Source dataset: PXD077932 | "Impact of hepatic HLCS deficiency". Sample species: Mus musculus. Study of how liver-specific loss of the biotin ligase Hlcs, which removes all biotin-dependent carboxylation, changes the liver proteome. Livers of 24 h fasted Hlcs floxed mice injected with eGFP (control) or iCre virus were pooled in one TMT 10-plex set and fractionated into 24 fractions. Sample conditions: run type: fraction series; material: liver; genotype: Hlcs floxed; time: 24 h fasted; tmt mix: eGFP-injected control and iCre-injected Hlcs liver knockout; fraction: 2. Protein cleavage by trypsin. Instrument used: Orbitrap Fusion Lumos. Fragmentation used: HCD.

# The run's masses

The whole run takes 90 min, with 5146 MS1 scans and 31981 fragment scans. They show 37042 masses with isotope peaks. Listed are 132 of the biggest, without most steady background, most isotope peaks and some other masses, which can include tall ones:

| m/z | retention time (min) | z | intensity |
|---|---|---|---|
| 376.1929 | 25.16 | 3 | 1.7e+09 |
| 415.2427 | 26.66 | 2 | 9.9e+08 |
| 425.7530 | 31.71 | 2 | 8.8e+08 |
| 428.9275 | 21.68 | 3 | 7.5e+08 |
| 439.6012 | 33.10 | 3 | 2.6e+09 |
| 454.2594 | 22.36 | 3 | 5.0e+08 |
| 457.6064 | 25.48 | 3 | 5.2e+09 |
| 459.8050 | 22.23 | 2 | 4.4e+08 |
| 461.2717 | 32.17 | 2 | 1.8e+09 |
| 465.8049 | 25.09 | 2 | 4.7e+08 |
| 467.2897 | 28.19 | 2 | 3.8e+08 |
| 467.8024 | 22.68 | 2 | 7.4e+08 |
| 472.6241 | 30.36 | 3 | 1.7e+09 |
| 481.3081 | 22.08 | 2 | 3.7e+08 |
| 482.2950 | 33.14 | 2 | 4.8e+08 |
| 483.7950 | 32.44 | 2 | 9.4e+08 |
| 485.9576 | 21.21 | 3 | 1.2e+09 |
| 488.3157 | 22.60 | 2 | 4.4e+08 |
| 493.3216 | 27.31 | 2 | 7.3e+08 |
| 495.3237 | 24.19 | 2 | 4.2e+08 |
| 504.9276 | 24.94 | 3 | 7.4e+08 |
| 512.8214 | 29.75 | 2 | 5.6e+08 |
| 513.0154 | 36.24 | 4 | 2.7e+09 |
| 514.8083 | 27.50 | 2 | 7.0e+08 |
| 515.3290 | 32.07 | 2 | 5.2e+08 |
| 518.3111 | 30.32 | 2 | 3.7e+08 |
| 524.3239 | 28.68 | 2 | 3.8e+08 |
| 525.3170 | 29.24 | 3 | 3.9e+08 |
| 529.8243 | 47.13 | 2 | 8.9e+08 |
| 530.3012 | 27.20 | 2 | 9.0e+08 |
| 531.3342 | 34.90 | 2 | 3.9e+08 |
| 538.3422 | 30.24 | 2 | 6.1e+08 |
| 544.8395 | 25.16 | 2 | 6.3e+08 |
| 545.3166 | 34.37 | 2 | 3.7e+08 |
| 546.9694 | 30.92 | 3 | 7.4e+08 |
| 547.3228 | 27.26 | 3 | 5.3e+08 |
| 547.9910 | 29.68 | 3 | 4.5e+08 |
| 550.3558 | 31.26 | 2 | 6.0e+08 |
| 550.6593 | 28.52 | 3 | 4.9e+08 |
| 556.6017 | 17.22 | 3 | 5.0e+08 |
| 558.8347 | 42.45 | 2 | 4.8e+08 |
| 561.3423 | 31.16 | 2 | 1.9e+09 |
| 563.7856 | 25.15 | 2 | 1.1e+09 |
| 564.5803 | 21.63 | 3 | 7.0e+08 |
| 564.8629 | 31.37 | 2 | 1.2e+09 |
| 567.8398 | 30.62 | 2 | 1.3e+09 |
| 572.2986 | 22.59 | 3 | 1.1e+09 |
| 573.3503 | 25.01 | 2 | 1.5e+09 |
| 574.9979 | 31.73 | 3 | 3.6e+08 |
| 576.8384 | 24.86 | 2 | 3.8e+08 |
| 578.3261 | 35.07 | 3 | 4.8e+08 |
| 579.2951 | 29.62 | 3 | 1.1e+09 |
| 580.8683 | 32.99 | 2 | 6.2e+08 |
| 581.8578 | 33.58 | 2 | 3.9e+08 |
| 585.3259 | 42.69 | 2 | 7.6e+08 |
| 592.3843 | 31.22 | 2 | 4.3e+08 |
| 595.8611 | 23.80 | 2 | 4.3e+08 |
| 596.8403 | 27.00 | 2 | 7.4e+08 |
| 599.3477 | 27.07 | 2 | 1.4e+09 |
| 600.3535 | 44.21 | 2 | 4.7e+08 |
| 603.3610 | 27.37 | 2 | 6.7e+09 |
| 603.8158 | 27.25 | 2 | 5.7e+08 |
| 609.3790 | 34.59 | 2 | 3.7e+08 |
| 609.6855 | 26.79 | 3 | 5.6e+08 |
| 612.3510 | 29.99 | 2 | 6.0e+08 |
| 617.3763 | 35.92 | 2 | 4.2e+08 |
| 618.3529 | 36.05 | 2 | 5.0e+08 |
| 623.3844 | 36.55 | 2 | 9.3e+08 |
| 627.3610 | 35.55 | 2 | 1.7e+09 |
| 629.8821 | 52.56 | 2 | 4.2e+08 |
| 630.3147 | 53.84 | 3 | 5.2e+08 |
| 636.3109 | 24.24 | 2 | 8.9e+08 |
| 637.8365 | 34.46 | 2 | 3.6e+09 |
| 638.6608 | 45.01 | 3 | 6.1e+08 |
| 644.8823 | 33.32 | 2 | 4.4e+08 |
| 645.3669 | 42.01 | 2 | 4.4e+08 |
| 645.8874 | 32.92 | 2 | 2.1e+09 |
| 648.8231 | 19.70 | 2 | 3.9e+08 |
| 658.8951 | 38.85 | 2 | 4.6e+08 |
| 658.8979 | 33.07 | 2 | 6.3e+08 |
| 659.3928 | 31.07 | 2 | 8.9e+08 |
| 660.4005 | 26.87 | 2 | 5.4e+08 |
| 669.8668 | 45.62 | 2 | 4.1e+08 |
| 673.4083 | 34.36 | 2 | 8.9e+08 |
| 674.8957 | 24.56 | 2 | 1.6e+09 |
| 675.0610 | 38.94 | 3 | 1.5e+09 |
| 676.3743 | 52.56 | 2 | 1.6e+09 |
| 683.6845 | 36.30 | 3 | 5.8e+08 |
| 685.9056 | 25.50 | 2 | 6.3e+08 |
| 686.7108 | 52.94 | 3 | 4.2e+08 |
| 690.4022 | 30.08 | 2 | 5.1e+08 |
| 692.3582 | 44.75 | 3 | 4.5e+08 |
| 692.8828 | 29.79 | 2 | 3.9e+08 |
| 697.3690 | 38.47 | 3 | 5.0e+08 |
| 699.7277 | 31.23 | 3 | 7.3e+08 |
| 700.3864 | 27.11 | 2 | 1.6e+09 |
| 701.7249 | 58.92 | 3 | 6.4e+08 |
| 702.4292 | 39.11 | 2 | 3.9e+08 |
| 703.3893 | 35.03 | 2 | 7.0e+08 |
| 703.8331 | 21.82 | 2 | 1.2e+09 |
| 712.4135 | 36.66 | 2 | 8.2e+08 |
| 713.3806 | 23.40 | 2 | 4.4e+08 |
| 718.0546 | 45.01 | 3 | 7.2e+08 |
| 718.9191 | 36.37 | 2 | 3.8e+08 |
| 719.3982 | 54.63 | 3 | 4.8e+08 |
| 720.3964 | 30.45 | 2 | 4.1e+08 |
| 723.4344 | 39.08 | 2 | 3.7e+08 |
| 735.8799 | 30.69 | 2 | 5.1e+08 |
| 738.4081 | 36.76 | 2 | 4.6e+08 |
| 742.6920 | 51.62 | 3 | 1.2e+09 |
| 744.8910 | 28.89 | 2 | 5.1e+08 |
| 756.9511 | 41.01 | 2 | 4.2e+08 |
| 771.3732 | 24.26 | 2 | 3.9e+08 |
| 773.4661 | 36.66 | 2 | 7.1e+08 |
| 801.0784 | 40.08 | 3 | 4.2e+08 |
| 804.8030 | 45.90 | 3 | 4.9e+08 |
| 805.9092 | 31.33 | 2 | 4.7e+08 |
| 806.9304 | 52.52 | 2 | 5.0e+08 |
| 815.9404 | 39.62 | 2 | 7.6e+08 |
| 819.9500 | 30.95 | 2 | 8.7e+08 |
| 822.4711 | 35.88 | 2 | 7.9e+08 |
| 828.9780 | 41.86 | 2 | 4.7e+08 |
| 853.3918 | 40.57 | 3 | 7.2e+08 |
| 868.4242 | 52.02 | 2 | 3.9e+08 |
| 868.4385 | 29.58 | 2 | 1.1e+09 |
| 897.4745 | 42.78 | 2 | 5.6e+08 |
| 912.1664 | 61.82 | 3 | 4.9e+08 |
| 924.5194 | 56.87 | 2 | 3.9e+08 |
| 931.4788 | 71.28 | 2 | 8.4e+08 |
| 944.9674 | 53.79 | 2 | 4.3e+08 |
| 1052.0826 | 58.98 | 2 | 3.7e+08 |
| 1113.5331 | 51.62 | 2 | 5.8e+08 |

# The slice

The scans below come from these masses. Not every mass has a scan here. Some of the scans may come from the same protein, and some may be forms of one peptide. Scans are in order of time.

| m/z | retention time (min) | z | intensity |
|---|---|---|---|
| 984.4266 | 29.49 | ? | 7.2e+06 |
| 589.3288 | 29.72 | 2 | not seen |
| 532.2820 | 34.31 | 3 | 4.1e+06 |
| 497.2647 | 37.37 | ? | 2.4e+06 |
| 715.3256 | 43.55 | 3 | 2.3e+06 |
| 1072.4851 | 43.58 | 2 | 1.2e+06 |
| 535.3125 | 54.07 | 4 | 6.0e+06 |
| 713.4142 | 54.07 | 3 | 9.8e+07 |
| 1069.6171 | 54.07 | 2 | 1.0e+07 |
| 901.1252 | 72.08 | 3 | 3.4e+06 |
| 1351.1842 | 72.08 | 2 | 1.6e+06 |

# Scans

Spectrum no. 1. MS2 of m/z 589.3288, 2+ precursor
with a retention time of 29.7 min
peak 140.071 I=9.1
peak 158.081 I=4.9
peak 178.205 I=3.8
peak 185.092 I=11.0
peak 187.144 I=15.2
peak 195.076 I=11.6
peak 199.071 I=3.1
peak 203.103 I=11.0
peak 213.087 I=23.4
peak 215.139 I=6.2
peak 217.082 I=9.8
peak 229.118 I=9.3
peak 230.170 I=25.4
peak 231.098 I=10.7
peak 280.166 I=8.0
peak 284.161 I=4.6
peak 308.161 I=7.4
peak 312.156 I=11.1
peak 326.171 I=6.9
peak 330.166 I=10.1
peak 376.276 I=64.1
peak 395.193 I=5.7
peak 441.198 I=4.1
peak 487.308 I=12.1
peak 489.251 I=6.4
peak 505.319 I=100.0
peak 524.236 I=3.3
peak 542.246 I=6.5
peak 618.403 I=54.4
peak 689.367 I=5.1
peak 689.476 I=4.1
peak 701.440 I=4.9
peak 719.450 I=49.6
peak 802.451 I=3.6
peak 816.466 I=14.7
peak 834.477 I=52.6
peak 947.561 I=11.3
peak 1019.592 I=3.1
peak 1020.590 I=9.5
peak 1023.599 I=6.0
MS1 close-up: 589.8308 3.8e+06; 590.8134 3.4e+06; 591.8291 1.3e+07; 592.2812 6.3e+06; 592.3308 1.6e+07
Assignment: ETLDTLEK[+229.1629]
Conf.: almost certain
From: Nardilysin (Nrdc, Q8BHG1)
Ion assignments:
peak 140.071 I=9.1 = ?
peak 158.081 I=4.9 = ?
peak 178.205 I=3.8 = ?
peak 185.092 I=11.0 = ?
peak 187.144 I=15.2 = internal TL-CO
peak 195.076 I=11.6 = ?
peak 199.071 I=3.1 = internal DT-H2O
peak 203.103 I=11.0 = a2
peak 213.087 I=23.4 = b2-H2O
peak 215.139 I=6.2 = internal TL
peak 217.082 I=9.8 = internal DT
peak 229.118 I=9.3 = internal LD
peak 230.170 I=25.4 = tag ion
peak 231.098 I=10.7 = b2
peak 280.166 I=8.0 = ?
peak 284.161 I=4.6 = ?
peak 308.161 I=7.4 = ?
peak 312.156 I=11.1 = internal TLD-H2O
peak 326.171 I=6.9 = b3-H2O
peak 330.166 I=10.1 = internal TLD
peak 376.276 I=64.1 = y1
peak 395.193 I=5.7 = ?
peak 441.198 I=4.1 = b4-H2O
peak 487.308 I=12.1 = y2-H2O
peak 489.251 I=6.4 = ?
peak 505.319 I=100.0 = y2
peak 524.236 I=3.3 = ?
peak 542.246 I=6.5 = b5-H2O
peak 618.403 I=54.4 = y3
peak 689.367 I=5.1 = ?
peak 689.476 I=4.1 = ?
peak 701.440 I=4.9 = y4-H2O
peak 719.450 I=49.6 = y4
peak 802.451 I=3.6 = ?
peak 816.466 I=14.7 = y5-H2O
peak 834.477 I=52.6 = y5
peak 947.561 I=11.3 = y6
peak 1019.592 I=3.1 = ?
peak 1020.590 I=9.5 = ?
peak 1023.599 I=6.0 = ?

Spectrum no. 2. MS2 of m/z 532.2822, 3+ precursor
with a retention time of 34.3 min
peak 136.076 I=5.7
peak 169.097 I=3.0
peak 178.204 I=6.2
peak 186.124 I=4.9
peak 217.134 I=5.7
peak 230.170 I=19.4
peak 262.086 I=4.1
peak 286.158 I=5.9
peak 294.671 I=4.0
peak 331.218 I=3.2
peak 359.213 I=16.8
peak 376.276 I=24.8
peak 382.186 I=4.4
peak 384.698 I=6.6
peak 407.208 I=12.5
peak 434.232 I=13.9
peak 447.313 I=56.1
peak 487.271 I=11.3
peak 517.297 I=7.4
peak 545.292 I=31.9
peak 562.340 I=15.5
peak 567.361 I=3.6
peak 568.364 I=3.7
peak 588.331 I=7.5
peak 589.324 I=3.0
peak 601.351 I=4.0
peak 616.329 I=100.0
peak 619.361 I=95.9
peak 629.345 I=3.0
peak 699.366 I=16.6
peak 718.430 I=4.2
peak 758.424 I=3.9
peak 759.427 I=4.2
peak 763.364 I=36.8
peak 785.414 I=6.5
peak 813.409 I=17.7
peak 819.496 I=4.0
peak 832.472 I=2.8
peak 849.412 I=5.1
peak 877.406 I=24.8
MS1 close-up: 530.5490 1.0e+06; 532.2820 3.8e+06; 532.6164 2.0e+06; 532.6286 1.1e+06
Assignment: [+229.1629]-EWAM[+15.9949]NVGDAK[+229.1629]
Conf.: almost certain
From: Catechol O-methyltransferase (Comt, O88587)
Ion assignments:
peak 136.076 I=5.7 = ?
peak 169.097 I=3.0 = ?
peak 178.204 I=6.2 = ?
peak 186.124 I=4.9 = ?
peak 217.134 I=5.7 = ?
peak 230.170 I=19.4 = tag ion
peak 262.086 I=4.1 = internal M[+15.9949]N
peak 286.158 I=5.9 = ?
peak 294.671 I=4.0 = ?
peak 331.218 I=3.2 = a1
peak 359.213 I=16.8 = b1
peak 376.276 I=24.8 = y1
peak 382.186 I=4.4 = ?
peak 384.698 I=6.6 = ?
peak 407.208 I=12.5 = ?
peak 434.232 I=13.9 = ?
peak 447.313 I=56.1 = y2
peak 487.271 I=11.3 = ?
peak 517.297 I=7.4 = a2
peak 545.292 I=31.9 = b2
peak 562.340 I=15.5 = y3
peak 567.361 I=3.6 = ?
peak 568.364 I=3.7 = ?
peak 588.331 I=7.5 = a3
peak 589.324 I=3.0 = ?
peak 601.351 I=4.0 = y4-H2O
peak 616.329 I=100.0 = b3
peak 619.361 I=95.9 = y4
peak 629.345 I=3.0 = ?
peak 699.366 I=16.6 = b4-CH4SO
peak 718.430 I=4.2 = y5
peak 758.424 I=3.9 = ?
peak 759.427 I=4.2 = ?
peak 763.364 I=36.8 = b4
peak 785.414 I=6.5 = ?
peak 813.409 I=17.7 = b5-CH4SO
peak 819.496 I=4.0 = ?
peak 832.472 I=2.8 = y6
peak 849.412 I=5.1 = a5
peak 877.406 I=24.8 = b5

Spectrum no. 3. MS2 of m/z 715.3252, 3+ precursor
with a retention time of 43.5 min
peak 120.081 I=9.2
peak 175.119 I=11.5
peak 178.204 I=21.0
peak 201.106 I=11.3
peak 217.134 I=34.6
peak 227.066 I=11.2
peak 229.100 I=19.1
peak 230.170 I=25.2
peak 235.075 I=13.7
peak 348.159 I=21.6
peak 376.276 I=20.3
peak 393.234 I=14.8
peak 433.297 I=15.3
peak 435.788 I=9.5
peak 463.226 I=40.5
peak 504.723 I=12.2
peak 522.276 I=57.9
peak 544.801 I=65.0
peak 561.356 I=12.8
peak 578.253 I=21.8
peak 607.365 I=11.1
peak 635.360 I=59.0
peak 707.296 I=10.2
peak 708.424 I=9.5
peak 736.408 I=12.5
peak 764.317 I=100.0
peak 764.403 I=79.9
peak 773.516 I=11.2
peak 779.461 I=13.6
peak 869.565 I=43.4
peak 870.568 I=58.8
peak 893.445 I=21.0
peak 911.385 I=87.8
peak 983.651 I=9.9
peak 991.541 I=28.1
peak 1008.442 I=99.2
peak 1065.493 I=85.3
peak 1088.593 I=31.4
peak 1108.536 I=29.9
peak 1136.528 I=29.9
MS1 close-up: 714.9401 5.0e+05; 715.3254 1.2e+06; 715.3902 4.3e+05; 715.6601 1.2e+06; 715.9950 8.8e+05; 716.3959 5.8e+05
Assignment: [+229.1629]-YELEEDGAPFGEDSNSR
Conf.: almost certain
From: Nardilysin (Nrdc, Q8BHG1)
Ion assignments:
peak 120.081 I=9.2 = Imm-F
peak 175.119 I=11.5 = y1
peak 178.204 I=21.0 = ?
peak 201.106 I=11.3 = ?
peak 217.134 I=34.6 = ?
peak 227.066 I=11.2 = ?
peak 229.100 I=19.1 = ?
peak 230.170 I=25.2 = tag ion
peak 235.075 I=13.7 = ?
peak 348.159 I=21.6 = ?
peak 376.276 I=20.3 = ?
peak 393.234 I=14.8 = b1
peak 433.297 I=15.3 = ?
peak 435.788 I=9.5 = ?
peak 463.226 I=40.5 = y4
peak 504.723 I=12.2 = y9++
peak 522.276 I=57.9 = b2
peak 544.801 I=65.0 = ?
peak 561.356 I=12.8 = ?
peak 578.253 I=21.8 = y5
peak 607.365 I=11.1 = a3
peak 635.360 I=59.0 = b3
peak 707.296 I=10.2 = y6
peak 708.424 I=9.5 = ?
peak 736.408 I=12.5 = a4
peak 764.317 I=100.0 = y7
peak 764.403 I=79.9 = b4
peak 773.516 I=11.2 = ?
peak 779.461 I=13.6 = ?
peak 869.565 I=43.4 = ?
peak 870.568 I=58.8 = ?
peak 893.445 I=21.0 = b5
peak 911.385 I=87.8 = y8
peak 983.651 I=9.9 = ?
peak 991.541 I=28.1 = ?
peak 1008.442 I=99.2 = y9
peak 1065.493 I=85.3 = b7
peak 1088.593 I=31.4 = ?
peak 1108.536 I=29.9 = a8
peak 1136.528 I=29.9 = b8

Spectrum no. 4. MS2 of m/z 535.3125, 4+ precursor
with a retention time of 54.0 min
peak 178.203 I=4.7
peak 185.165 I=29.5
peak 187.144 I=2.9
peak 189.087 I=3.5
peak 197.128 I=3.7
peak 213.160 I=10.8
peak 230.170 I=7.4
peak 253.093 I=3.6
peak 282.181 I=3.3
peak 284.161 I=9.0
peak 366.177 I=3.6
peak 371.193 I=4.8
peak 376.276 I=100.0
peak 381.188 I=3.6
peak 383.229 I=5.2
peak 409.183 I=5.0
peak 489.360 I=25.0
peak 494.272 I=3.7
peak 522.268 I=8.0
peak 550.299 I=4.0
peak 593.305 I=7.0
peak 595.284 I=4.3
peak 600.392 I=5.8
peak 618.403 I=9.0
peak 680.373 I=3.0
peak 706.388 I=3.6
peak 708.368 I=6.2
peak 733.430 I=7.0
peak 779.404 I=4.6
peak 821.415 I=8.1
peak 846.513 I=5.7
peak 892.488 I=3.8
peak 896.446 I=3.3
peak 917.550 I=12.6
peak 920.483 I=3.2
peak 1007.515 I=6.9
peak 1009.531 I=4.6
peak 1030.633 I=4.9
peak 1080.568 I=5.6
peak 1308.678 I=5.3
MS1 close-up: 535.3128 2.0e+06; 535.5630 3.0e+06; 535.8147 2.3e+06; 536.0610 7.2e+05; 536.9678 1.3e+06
Assignment: VISTLSVGVDHLALDEIK[+229.1629]
Conf.: highly likely
From: Glyoxylate reductase/hydroxypyruvate reductase (Grhpr, Q91Z53)
Ion assignments:
peak 178.203 I=4.7 = ?
peak 185.165 I=29.5 = a2
peak 187.144 I=2.9 = ?
peak 189.087 I=3.5 = internal ST
peak 197.128 I=3.7 = ?
peak 213.160 I=10.8 = b2
peak 230.170 I=7.4 = tag ion
peak 253.093 I=3.6 = internal DH
peak 282.181 I=3.3 = b3-H2O
peak 284.161 I=9.0 = ?
peak 366.177 I=3.6 = internal DHL
peak 371.193 I=4.8 = internal VGVD
peak 376.276 I=100.0 = y1
peak 381.188 I=3.6 = ?
peak 383.229 I=5.2 = b4-H2O
peak 409.183 I=5.0 = internal GVDH
peak 489.360 I=25.0 = y2
peak 494.272 I=3.7 = ?
peak 522.268 I=8.0 = ?
peak 550.299 I=4.0 = ?
peak 593.305 I=7.0 = ?
peak 595.284 I=4.3 = ?
peak 600.392 I=5.8 = y3-H2O
peak 618.403 I=9.0 = y3
peak 680.373 I=3.0 = ?
peak 706.388 I=3.6 = ?
peak 708.368 I=6.2 = ?
peak 733.430 I=7.0 = y4
peak 779.404 I=4.6 = ?
peak 821.415 I=8.1 = ?
peak 846.513 I=5.7 = y5
peak 892.488 I=3.8 = ?
peak 896.446 I=3.3 = ?
peak 917.550 I=12.6 = y6
peak 920.483 I=3.2 = ?
peak 1007.515 I=6.9 = ?
peak 1009.531 I=4.6 = ?
peak 1030.633 I=4.9 = y7
peak 1080.568 I=5.6 = ?
peak 1308.678 I=5.3 = ?

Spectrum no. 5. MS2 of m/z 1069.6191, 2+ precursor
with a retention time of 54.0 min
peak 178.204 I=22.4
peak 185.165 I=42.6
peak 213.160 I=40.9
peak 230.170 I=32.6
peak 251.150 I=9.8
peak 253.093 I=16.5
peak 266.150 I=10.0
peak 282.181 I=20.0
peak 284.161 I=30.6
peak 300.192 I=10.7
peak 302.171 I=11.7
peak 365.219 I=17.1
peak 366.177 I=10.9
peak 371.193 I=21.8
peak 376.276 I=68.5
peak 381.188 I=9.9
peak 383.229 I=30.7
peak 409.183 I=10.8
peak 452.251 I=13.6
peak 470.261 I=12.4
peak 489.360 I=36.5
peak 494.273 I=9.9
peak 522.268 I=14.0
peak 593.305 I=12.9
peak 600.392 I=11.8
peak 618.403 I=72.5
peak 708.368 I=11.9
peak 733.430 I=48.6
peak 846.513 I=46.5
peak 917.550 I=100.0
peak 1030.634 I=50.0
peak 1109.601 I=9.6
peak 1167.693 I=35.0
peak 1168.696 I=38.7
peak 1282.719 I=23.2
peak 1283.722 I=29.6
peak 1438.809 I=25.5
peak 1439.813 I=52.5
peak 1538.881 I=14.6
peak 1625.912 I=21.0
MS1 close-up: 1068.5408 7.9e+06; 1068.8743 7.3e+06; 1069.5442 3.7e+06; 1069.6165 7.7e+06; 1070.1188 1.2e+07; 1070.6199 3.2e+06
The same neutral mass as scan 4, in a different charge state and at about the same time. Shared peaks include that scan's b2, y1, y2, y3, y4, y5, y6 and y7.
Assignment: VISTLSVGVDHLALDEIK[+229.1629]
Conf.: almost certain
From: Glyoxylate reductase/hydroxypyruvate reductase (Grhpr, Q91Z53)
Ion assignments:
peak 178.204 I=22.4 = ?
peak 185.165 I=42.6 = a2
peak 213.160 I=40.9 = b2
peak 230.170 I=32.6 = tag ion
peak 251.150 I=9.8 = internal HL
peak 253.093 I=16.5 = internal DH
peak 266.150 I=10.0 = ?
peak 282.181 I=20.0 = b3-H2O
peak 284.161 I=30.6 = internal IST-H2O
peak 300.192 I=10.7 = b3
peak 302.171 I=11.7 = internal IST
peak 365.219 I=17.1 = ?
peak 366.177 I=10.9 = internal DHL
peak 371.193 I=21.8 = internal VGVD
peak 376.276 I=68.5 = y1
peak 381.188 I=9.9 = ?
peak 383.229 I=30.7 = b4-H2O
peak 409.183 I=10.8 = internal GVDH
peak 452.251 I=13.6 = ?
peak 470.261 I=12.4 = ?
peak 489.360 I=36.5 = y2
peak 494.273 I=9.9 = ?
peak 522.268 I=14.0 = ?
peak 593.305 I=12.9 = ?
peak 600.392 I=11.8 = y3-H2O
peak 618.403 I=72.5 = y3
peak 708.368 I=11.9 = ?
peak 733.430 I=48.6 = y4
peak 846.513 I=46.5 = y5
peak 917.550 I=100.0 = y6
peak 1030.634 I=50.0 = y7
peak 1109.601 I=9.6 = ?
peak 1167.693 I=35.0 = y8
peak 1168.696 I=38.7 = y8 iso1
peak 1282.719 I=23.2 = y9
peak 1283.722 I=29.6 = y9 iso1
peak 1438.809 I=25.5 = y11
peak 1439.813 I=52.5 = ?
peak 1538.881 I=14.6 = ?
peak 1625.912 I=21.0 = ?

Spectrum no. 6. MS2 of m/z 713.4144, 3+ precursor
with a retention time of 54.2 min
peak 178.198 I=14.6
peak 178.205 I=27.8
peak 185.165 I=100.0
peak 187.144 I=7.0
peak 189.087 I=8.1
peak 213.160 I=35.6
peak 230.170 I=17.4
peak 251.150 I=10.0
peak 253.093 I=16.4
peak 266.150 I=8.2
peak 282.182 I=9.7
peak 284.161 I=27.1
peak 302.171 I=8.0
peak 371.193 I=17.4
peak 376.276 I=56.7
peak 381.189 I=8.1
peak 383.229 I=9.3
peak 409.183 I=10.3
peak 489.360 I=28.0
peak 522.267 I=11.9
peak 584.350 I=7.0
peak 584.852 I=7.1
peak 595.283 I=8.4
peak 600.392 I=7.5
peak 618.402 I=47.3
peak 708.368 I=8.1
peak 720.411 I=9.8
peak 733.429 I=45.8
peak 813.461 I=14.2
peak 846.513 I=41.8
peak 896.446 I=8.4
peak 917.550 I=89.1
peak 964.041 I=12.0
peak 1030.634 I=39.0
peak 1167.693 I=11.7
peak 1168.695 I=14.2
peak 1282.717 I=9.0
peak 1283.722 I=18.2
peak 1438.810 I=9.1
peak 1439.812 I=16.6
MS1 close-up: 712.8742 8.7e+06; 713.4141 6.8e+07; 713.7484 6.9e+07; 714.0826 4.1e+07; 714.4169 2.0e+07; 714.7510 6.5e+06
The same neutral mass as scan 4, at another charge and at about the same time. Recurring here: that scan's b2, y1, y2, y3, y4, y5, y6 and y7.
Assignment: VISTLSVGVDHLALDEIK[+229.1629]
Conf.: almost certain
From: Glyoxylate reductase/hydroxypyruvate reductase (Grhpr, Q91Z53)
Ion assignments:
peak 178.198 I=14.6 = ?
peak 178.205 I=27.8 = ?
peak 185.165 I=100.0 = a2
peak 187.144 I=7.0 = ?
peak 189.087 I=8.1 = internal ST
peak 213.160 I=35.6 = b2
peak 230.170 I=17.4 = tag ion
peak 251.150 I=10.0 = internal HL
peak 253.093 I=16.4 = internal DH
peak 266.150 I=8.2 = ?
peak 282.182 I=9.7 = b3-H2O
peak 284.161 I=27.1 = internal IST-H2O
peak 302.171 I=8.0 = internal IST
peak 371.193 I=17.4 = internal VGVD
peak 376.276 I=56.7 = y1
peak 381.189 I=8.1 = ?
peak 383.229 I=9.3 = b4-H2O
peak 409.183 I=10.3 = internal GVDH
peak 489.360 I=28.0 = y2
peak 522.267 I=11.9 = ?
peak 584.350 I=7.0 = y8++
peak 584.852 I=7.1 = y8++ iso1
peak 595.283 I=8.4 = ?
peak 600.392 I=7.5 = y3-H2O
peak 618.402 I=47.3 = y3
peak 708.368 I=8.1 = ?
peak 720.411 I=9.8 = ?
peak 733.429 I=45.8 = y4
peak 813.461 I=14.2 = ?
peak 846.513 I=41.8 = y5
peak 896.446 I=8.4 = ?
peak 917.550 I=89.1 = y6
peak 964.041 I=12.0 = ?
peak 1030.634 I=39.0 = y7
peak 1167.693 I=11.7 = y8
peak 1168.695 I=14.2 = y8 iso1
peak 1282.717 I=9.0 = y9
peak 1283.722 I=18.2 = ?
peak 1438.810 I=9.1 = y11
peak 1439.812 I=16.6 = ?

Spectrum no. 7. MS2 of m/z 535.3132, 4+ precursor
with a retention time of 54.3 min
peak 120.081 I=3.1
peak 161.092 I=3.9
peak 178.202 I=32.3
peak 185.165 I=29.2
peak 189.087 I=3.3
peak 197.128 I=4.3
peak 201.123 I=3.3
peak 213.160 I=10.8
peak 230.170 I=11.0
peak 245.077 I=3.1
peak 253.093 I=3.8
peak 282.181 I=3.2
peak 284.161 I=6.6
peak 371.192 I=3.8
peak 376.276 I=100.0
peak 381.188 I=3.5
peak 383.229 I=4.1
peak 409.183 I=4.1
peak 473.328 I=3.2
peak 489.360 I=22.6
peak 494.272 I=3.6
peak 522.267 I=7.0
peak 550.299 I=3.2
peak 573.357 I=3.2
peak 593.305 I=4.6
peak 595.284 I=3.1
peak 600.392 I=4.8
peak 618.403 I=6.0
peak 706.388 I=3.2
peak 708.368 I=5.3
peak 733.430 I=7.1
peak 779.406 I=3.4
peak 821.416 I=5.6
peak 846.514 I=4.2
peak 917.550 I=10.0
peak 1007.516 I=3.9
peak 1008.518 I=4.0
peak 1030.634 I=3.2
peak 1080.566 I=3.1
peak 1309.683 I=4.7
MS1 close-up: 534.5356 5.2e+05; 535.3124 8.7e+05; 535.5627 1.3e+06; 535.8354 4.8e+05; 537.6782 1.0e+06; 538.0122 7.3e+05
The same neutral mass as scan 5, at another charge and at about the same time. The peaks in common include that scan's b2, y1, y2, y3, y4, y5, y6 and y7.
Assignment: VISTLSVGVDHLALDEIK[+229.1629]
Conf.: highly likely
From: Glyoxylate reductase/hydroxypyruvate reductase (Grhpr, Q91Z53)
Ion assignments:
peak 120.081 I=3.1 = ?
peak 161.092 I=3.9 = internal ST-CO
peak 178.202 I=32.3 = ?
peak 185.165 I=29.2 = a2
peak 189.087 I=3.3 = internal ST
peak 197.128 I=4.3 = ?
peak 201.123 I=3.3 = internal IS
peak 213.160 I=10.8 = b2
peak 230.170 I=11.0 = tag ion
peak 245.077 I=3.1 = internal DE
peak 253.093 I=3.8 = internal DH
peak 282.181 I=3.2 = b3-H2O
peak 284.161 I=6.6 = ?
peak 371.192 I=3.8 = internal VGVD
peak 376.276 I=100.0 = y1
peak 381.188 I=3.5 = ?
peak 383.229 I=4.1 = b4-H2O
peak 409.183 I=4.1 = internal GVDH
peak 473.328 I=3.2 = ?
peak 489.360 I=22.6 = y2
peak 494.272 I=3.6 = ?
peak 522.267 I=7.0 = ?
peak 550.299 I=3.2 = ?
peak 573.357 I=3.2 = ?
peak 593.305 I=4.6 = ?
peak 595.284 I=3.1 = ?
peak 600.392 I=4.8 = y3-H2O
peak 618.403 I=6.0 = y3
peak 706.388 I=3.2 = ?
peak 708.368 I=5.3 = ?
peak 733.430 I=7.1 = y4
peak 779.406 I=3.4 = ?
peak 821.416 I=5.6 = ?
peak 846.514 I=4.2 = y5
peak 917.550 I=10.0 = y6
peak 1007.516 I=3.9 = ?
peak 1008.518 I=4.0 = ?
peak 1030.634 I=3.2 = y7
peak 1080.566 I=3.1 = ?
peak 1309.683 I=4.7 = ?

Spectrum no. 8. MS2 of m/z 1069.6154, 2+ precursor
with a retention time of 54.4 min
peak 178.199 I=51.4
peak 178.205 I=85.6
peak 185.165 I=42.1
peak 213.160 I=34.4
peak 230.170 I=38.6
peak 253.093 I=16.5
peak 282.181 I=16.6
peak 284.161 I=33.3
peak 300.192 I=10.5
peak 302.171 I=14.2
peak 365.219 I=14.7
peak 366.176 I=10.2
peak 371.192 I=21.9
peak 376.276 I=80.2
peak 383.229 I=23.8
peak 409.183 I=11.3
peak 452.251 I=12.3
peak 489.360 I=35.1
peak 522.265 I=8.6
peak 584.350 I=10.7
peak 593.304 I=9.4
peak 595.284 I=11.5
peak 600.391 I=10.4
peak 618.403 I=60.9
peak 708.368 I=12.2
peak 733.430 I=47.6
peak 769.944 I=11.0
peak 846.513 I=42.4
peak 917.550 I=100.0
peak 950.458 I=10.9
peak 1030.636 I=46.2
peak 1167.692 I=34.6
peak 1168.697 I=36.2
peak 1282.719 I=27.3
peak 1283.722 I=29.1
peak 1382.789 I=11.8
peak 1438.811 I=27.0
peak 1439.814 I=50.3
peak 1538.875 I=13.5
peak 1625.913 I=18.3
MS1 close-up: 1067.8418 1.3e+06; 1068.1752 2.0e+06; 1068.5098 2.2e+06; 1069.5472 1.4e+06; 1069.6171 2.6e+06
Same neutral mass as scan 4, at another charge and at about the same time. Shared peaks include scan 4's b2, y1, y2, y3, y4, y5, y6 and y7.
Assignment: VISTLSVGVDHLALDEIK[+229.1629]
Conf.: almost certain
From: Glyoxylate reductase/hydroxypyruvate reductase (Grhpr, Q91Z53)
Ion assignments:
peak 178.199 I=51.4 = ?
peak 178.205 I=85.6 = ?
peak 185.165 I=42.1 = a2
peak 213.160 I=34.4 = b2
peak 230.170 I=38.6 = tag ion
peak 253.093 I=16.5 = internal DH
peak 282.181 I=16.6 = b3-H2O
peak 284.161 I=33.3 = internal IST-H2O
peak 300.192 I=10.5 = b3
peak 302.171 I=14.2 = internal IST
peak 365.219 I=14.7 = ?
peak 366.176 I=10.2 = internal DHL
peak 371.192 I=21.9 = internal VGVD
peak 376.276 I=80.2 = y1
peak 383.229 I=23.8 = b4-H2O
peak 409.183 I=11.3 = internal GVDH
peak 452.251 I=12.3 = ?
peak 489.360 I=35.1 = y2
peak 522.265 I=8.6 = ?
peak 584.350 I=10.7 = ?
peak 593.304 I=9.4 = ?
peak 595.284 I=11.5 = ?
peak 600.391 I=10.4 = y3-H2O
peak 618.403 I=60.9 = y3
peak 708.368 I=12.2 = ?
peak 733.430 I=47.6 = y4
peak 769.944 I=11.0 = ?
peak 846.513 I=42.4 = y5
peak 917.550 I=100.0 = y6
peak 950.458 I=10.9 = ?
peak 1030.636 I=46.2 = y7
peak 1167.692 I=34.6 = y8
peak 1168.697 I=36.2 = y8 iso1
peak 1282.719 I=27.3 = y9
peak 1283.722 I=29.1 = y9 iso1
peak 1382.789 I=11.8 = ?
peak 1438.811 I=27.0 = y11
peak 1439.814 I=50.3 = ?
peak 1538.875 I=13.5 = ?
peak 1625.913 I=18.3 = ?

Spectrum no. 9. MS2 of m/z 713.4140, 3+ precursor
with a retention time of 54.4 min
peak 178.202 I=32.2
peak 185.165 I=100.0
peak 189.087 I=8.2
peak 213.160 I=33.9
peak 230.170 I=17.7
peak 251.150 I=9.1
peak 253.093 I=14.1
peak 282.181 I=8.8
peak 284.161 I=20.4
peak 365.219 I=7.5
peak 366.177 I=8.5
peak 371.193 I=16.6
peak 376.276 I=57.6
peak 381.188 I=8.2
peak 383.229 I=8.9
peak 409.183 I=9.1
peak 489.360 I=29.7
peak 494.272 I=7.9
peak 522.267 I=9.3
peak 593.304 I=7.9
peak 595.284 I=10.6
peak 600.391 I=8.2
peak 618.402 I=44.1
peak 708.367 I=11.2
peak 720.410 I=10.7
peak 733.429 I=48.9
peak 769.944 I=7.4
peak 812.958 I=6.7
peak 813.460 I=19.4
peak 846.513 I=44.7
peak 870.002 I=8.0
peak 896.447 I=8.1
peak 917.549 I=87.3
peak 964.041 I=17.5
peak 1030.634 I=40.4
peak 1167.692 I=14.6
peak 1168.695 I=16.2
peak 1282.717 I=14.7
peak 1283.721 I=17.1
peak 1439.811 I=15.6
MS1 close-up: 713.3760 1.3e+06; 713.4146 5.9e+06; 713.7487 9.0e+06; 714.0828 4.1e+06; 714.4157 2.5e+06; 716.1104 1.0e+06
The same neutral mass as scan 4, in a different charge state and at about the same time. The peaks in common include scan 4's b2, y1, y2, y3, y4, y5, y6 and y7.
Assignment: VISTLSVGVDHLALDEIK[+229.1629]
Conf.: almost certain
From: Glyoxylate reductase/hydroxypyruvate reductase (Grhpr, Q91Z53)
Ion assignments:
peak 178.202 I=32.2 = ?
peak 185.165 I=100.0 = a2
peak 189.087 I=8.2 = internal ST
peak 213.160 I=33.9 = b2
peak 230.170 I=17.7 = tag ion
peak 251.150 I=9.1 = internal HL
peak 253.093 I=14.1 = internal DH
peak 282.181 I=8.8 = b3-H2O
peak 284.161 I=20.4 = ?
peak 365.219 I=7.5 = ?
peak 366.177 I=8.5 = internal DHL
peak 371.193 I=16.6 = internal VGVD
peak 376.276 I=57.6 = y1
peak 381.188 I=8.2 = ?
peak 383.229 I=8.9 = b4-H2O
peak 409.183 I=9.1 = internal GVDH
peak 489.360 I=29.7 = y2
peak 494.272 I=7.9 = ?
peak 522.267 I=9.3 = ?
peak 593.304 I=7.9 = ?
peak 595.284 I=10.6 = ?
peak 600.391 I=8.2 = y3-H2O
peak 618.402 I=44.1 = y3
peak 708.367 I=11.2 = ?
peak 720.410 I=10.7 = ?
peak 733.429 I=48.9 = y4
peak 769.944 I=7.4 = ?
peak 812.958 I=6.7 = y13++
peak 813.460 I=19.4 = ?
peak 846.513 I=44.7 = y5
peak 870.002 I=8.0 = ?
peak 896.447 I=8.1 = ?
peak 917.549 I=87.3 = y6
peak 964.041 I=17.5 = ?
peak 1030.634 I=40.4 = y7
peak 1167.692 I=14.6 = y8
peak 1168.695 I=16.2 = y8 iso1
peak 1282.717 I=14.7 = y9
peak 1283.721 I=17.1 = y9 iso1
peak 1439.811 I=15.6 = ?

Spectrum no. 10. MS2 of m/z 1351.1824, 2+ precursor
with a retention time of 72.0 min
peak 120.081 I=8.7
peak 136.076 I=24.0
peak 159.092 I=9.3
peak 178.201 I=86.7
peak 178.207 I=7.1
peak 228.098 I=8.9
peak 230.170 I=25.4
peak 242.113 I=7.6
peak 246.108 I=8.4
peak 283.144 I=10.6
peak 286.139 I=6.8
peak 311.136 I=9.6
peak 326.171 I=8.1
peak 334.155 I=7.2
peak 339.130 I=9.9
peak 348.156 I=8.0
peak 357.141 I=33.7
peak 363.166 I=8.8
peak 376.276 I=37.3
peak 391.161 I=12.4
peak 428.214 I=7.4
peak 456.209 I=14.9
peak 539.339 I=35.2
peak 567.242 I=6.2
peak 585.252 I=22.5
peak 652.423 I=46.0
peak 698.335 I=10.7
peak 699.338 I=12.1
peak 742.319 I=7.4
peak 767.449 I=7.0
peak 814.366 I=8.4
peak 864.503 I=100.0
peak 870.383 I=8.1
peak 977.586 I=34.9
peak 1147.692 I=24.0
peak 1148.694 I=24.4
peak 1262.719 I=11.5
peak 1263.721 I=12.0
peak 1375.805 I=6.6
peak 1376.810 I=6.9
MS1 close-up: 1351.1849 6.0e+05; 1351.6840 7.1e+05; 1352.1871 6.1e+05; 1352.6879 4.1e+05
Assignment: SGTYFWPGSDVEIDGILPDIYK[+229.1629]
Conf.: almost certain
From: Ectonucleotide pyrophosphatase/phosphodiesterase family member 1 (Enpp1, P06802)
Ion assignments:
peak 120.081 I=8.7 = Imm-F
peak 136.076 I=24.0 = Imm-Y
peak 159.092 I=9.3 = Imm-W
peak 178.201 I=86.7 = ?
peak 178.207 I=7.1 = ?
peak 228.098 I=8.9 = b3-H2O
peak 230.170 I=25.4 = tag ion
peak 242.113 I=7.6 = internal PGS
peak 246.108 I=8.4 = b3
peak 283.144 I=10.6 = internal YF-CO
peak 286.139 I=6.8 = internal IDG
peak 311.136 I=9.6 = internal YF
peak 326.171 I=8.1 = internal LPD
peak 334.155 I=7.2 = internal FW
peak 339.130 I=9.9 = ?
peak 348.156 I=8.0 = ?
peak 357.141 I=33.7 = internal PGSD
peak 363.166 I=8.8 = ?
peak 376.276 I=37.3 = y1
peak 391.161 I=12.4 = b4-H2O
peak 428.214 I=7.4 = ?
peak 456.209 I=14.9 = internal PGSDV
peak 539.339 I=35.2 = y2
peak 567.242 I=6.2 = ?
peak 585.252 I=22.5 = internal PGSDVE
peak 652.423 I=46.0 = y3
peak 698.335 I=10.7 = ?
peak 699.338 I=12.1 = ?
peak 742.319 I=7.4 = b6
peak 767.449 I=7.0 = y4
peak 814.366 I=8.4 = ?
peak 864.503 I=100.0 = y5
peak 870.383 I=8.1 = ?
peak 977.586 I=34.9 = y6
peak 1147.692 I=24.0 = y8
peak 1148.694 I=24.4 = y8 iso1
peak 1262.719 I=11.5 = y9
peak 1263.721 I=12.0 = y9 iso1
peak 1375.805 I=6.6 = y10
peak 1376.810 I=6.9 = y10 iso1

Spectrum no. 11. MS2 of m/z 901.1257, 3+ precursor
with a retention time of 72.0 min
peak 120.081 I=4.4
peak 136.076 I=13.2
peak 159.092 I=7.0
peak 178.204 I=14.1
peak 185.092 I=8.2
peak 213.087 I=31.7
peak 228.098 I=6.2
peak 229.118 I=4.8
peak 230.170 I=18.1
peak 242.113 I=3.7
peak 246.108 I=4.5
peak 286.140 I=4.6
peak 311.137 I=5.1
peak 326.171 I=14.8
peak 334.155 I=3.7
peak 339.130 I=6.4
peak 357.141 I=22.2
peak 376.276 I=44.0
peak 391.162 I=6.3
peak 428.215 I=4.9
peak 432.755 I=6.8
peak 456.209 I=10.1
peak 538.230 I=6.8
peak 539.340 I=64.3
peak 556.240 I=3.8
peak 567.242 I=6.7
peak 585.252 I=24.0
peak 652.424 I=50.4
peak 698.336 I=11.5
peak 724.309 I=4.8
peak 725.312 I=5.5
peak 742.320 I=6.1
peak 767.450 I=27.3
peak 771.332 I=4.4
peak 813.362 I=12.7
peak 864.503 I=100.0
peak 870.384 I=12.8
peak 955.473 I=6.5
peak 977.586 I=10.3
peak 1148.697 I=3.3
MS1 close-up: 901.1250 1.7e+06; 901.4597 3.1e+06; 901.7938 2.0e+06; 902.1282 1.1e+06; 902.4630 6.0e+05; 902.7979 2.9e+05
The same neutral mass as scan 10, at another charge and at about the same time. Shared peaks include that scan's b3, b6, y1, y2, y3, y4, y5 and y6.
Assignment: SGTYFWPGSDVEIDGILPDIYK[+229.1629]
Conf.: highly likely
From: Ectonucleotide pyrophosphatase/phosphodiesterase family member 1 (Enpp1, P06802)
Ion assignments:
peak 120.081 I=4.4 = Imm-F
peak 136.076 I=13.2 = Imm-Y
peak 159.092 I=7.0 = Imm-W
peak 178.204 I=14.1 = ?
peak 185.092 I=8.2 = internal PD-CO
peak 213.087 I=31.7 = internal PD
peak 228.098 I=6.2 = b3-H2O
peak 229.118 I=4.8 = internal VE
peak 230.170 I=18.1 = tag ion
peak 242.113 I=3.7 = internal PGS
peak 246.108 I=4.5 = b3
peak 286.140 I=4.6 = internal IDG
peak 311.137 I=5.1 = internal YF
peak 326.171 I=14.8 = internal LPD
peak 334.155 I=3.7 = internal FW
peak 339.130 I=6.4 = ?
peak 357.141 I=22.2 = internal PGSD
peak 376.276 I=44.0 = y1
peak 391.162 I=6.3 = b4-H2O
peak 428.215 I=4.9 = ?
peak 432.755 I=6.8 = y5++
peak 456.209 I=10.1 = internal PGSDV
peak 538.230 I=6.8 = b5-H2O
peak 539.340 I=64.3 = y2
peak 556.240 I=3.8 = b5
peak 567.242 I=6.7 = ?
peak 585.252 I=24.0 = internal PGSDVE
peak 652.424 I=50.4 = y3
peak 698.336 I=11.5 = ?
peak 724.309 I=4.8 = b6-H2O
peak 725.312 I=5.5 = ?
peak 742.320 I=6.1 = b6
peak 767.450 I=27.3 = y4
peak 771.332 I=4.4 = ?
peak 813.362 I=12.7 = ?
peak 864.503 I=100.0 = y5
peak 870.384 I=12.8 = ?
peak 955.473 I=6.5 = ?
peak 977.586 I=10.3 = y6
peak 1148.697 I=3.3 = ?

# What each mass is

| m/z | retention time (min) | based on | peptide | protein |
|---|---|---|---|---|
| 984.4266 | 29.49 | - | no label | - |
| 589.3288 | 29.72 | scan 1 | ETLDTLEK[+229.1629] | Nrdc |
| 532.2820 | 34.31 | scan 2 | [+229.1629]-EWAM[+15.9949]NVGDAK[+229.1629] | Comt |
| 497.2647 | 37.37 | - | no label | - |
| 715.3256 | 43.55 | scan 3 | [+229.1629]-YELEEDGAPFGEDSNSR | Nrdc |
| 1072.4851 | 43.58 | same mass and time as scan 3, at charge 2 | [+229.1629]-YELEEDGAPFGEDSNSR | Nrdc |
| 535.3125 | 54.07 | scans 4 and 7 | VISTLSVGVDHLALDEIK[+229.1629] | Grhpr |
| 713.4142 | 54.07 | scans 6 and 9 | VISTLSVGVDHLALDEIK[+229.1629] | Grhpr |
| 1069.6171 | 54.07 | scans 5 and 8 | VISTLSVGVDHLALDEIK[+229.1629] | Grhpr |
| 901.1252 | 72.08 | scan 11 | SGTYFWPGSDVEIDGILPDIYK[+229.1629] | Enpp1 |
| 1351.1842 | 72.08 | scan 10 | SGTYFWPGSDVEIDGILPDIYK[+229.1629] | Enpp1 |

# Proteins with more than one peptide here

- Scans 1 and 3: 2 peptides of Nardilysin (Nrdc, Q8BHG1). These scans cover residues 398-405 and 1104-1120 of its 1161 residues.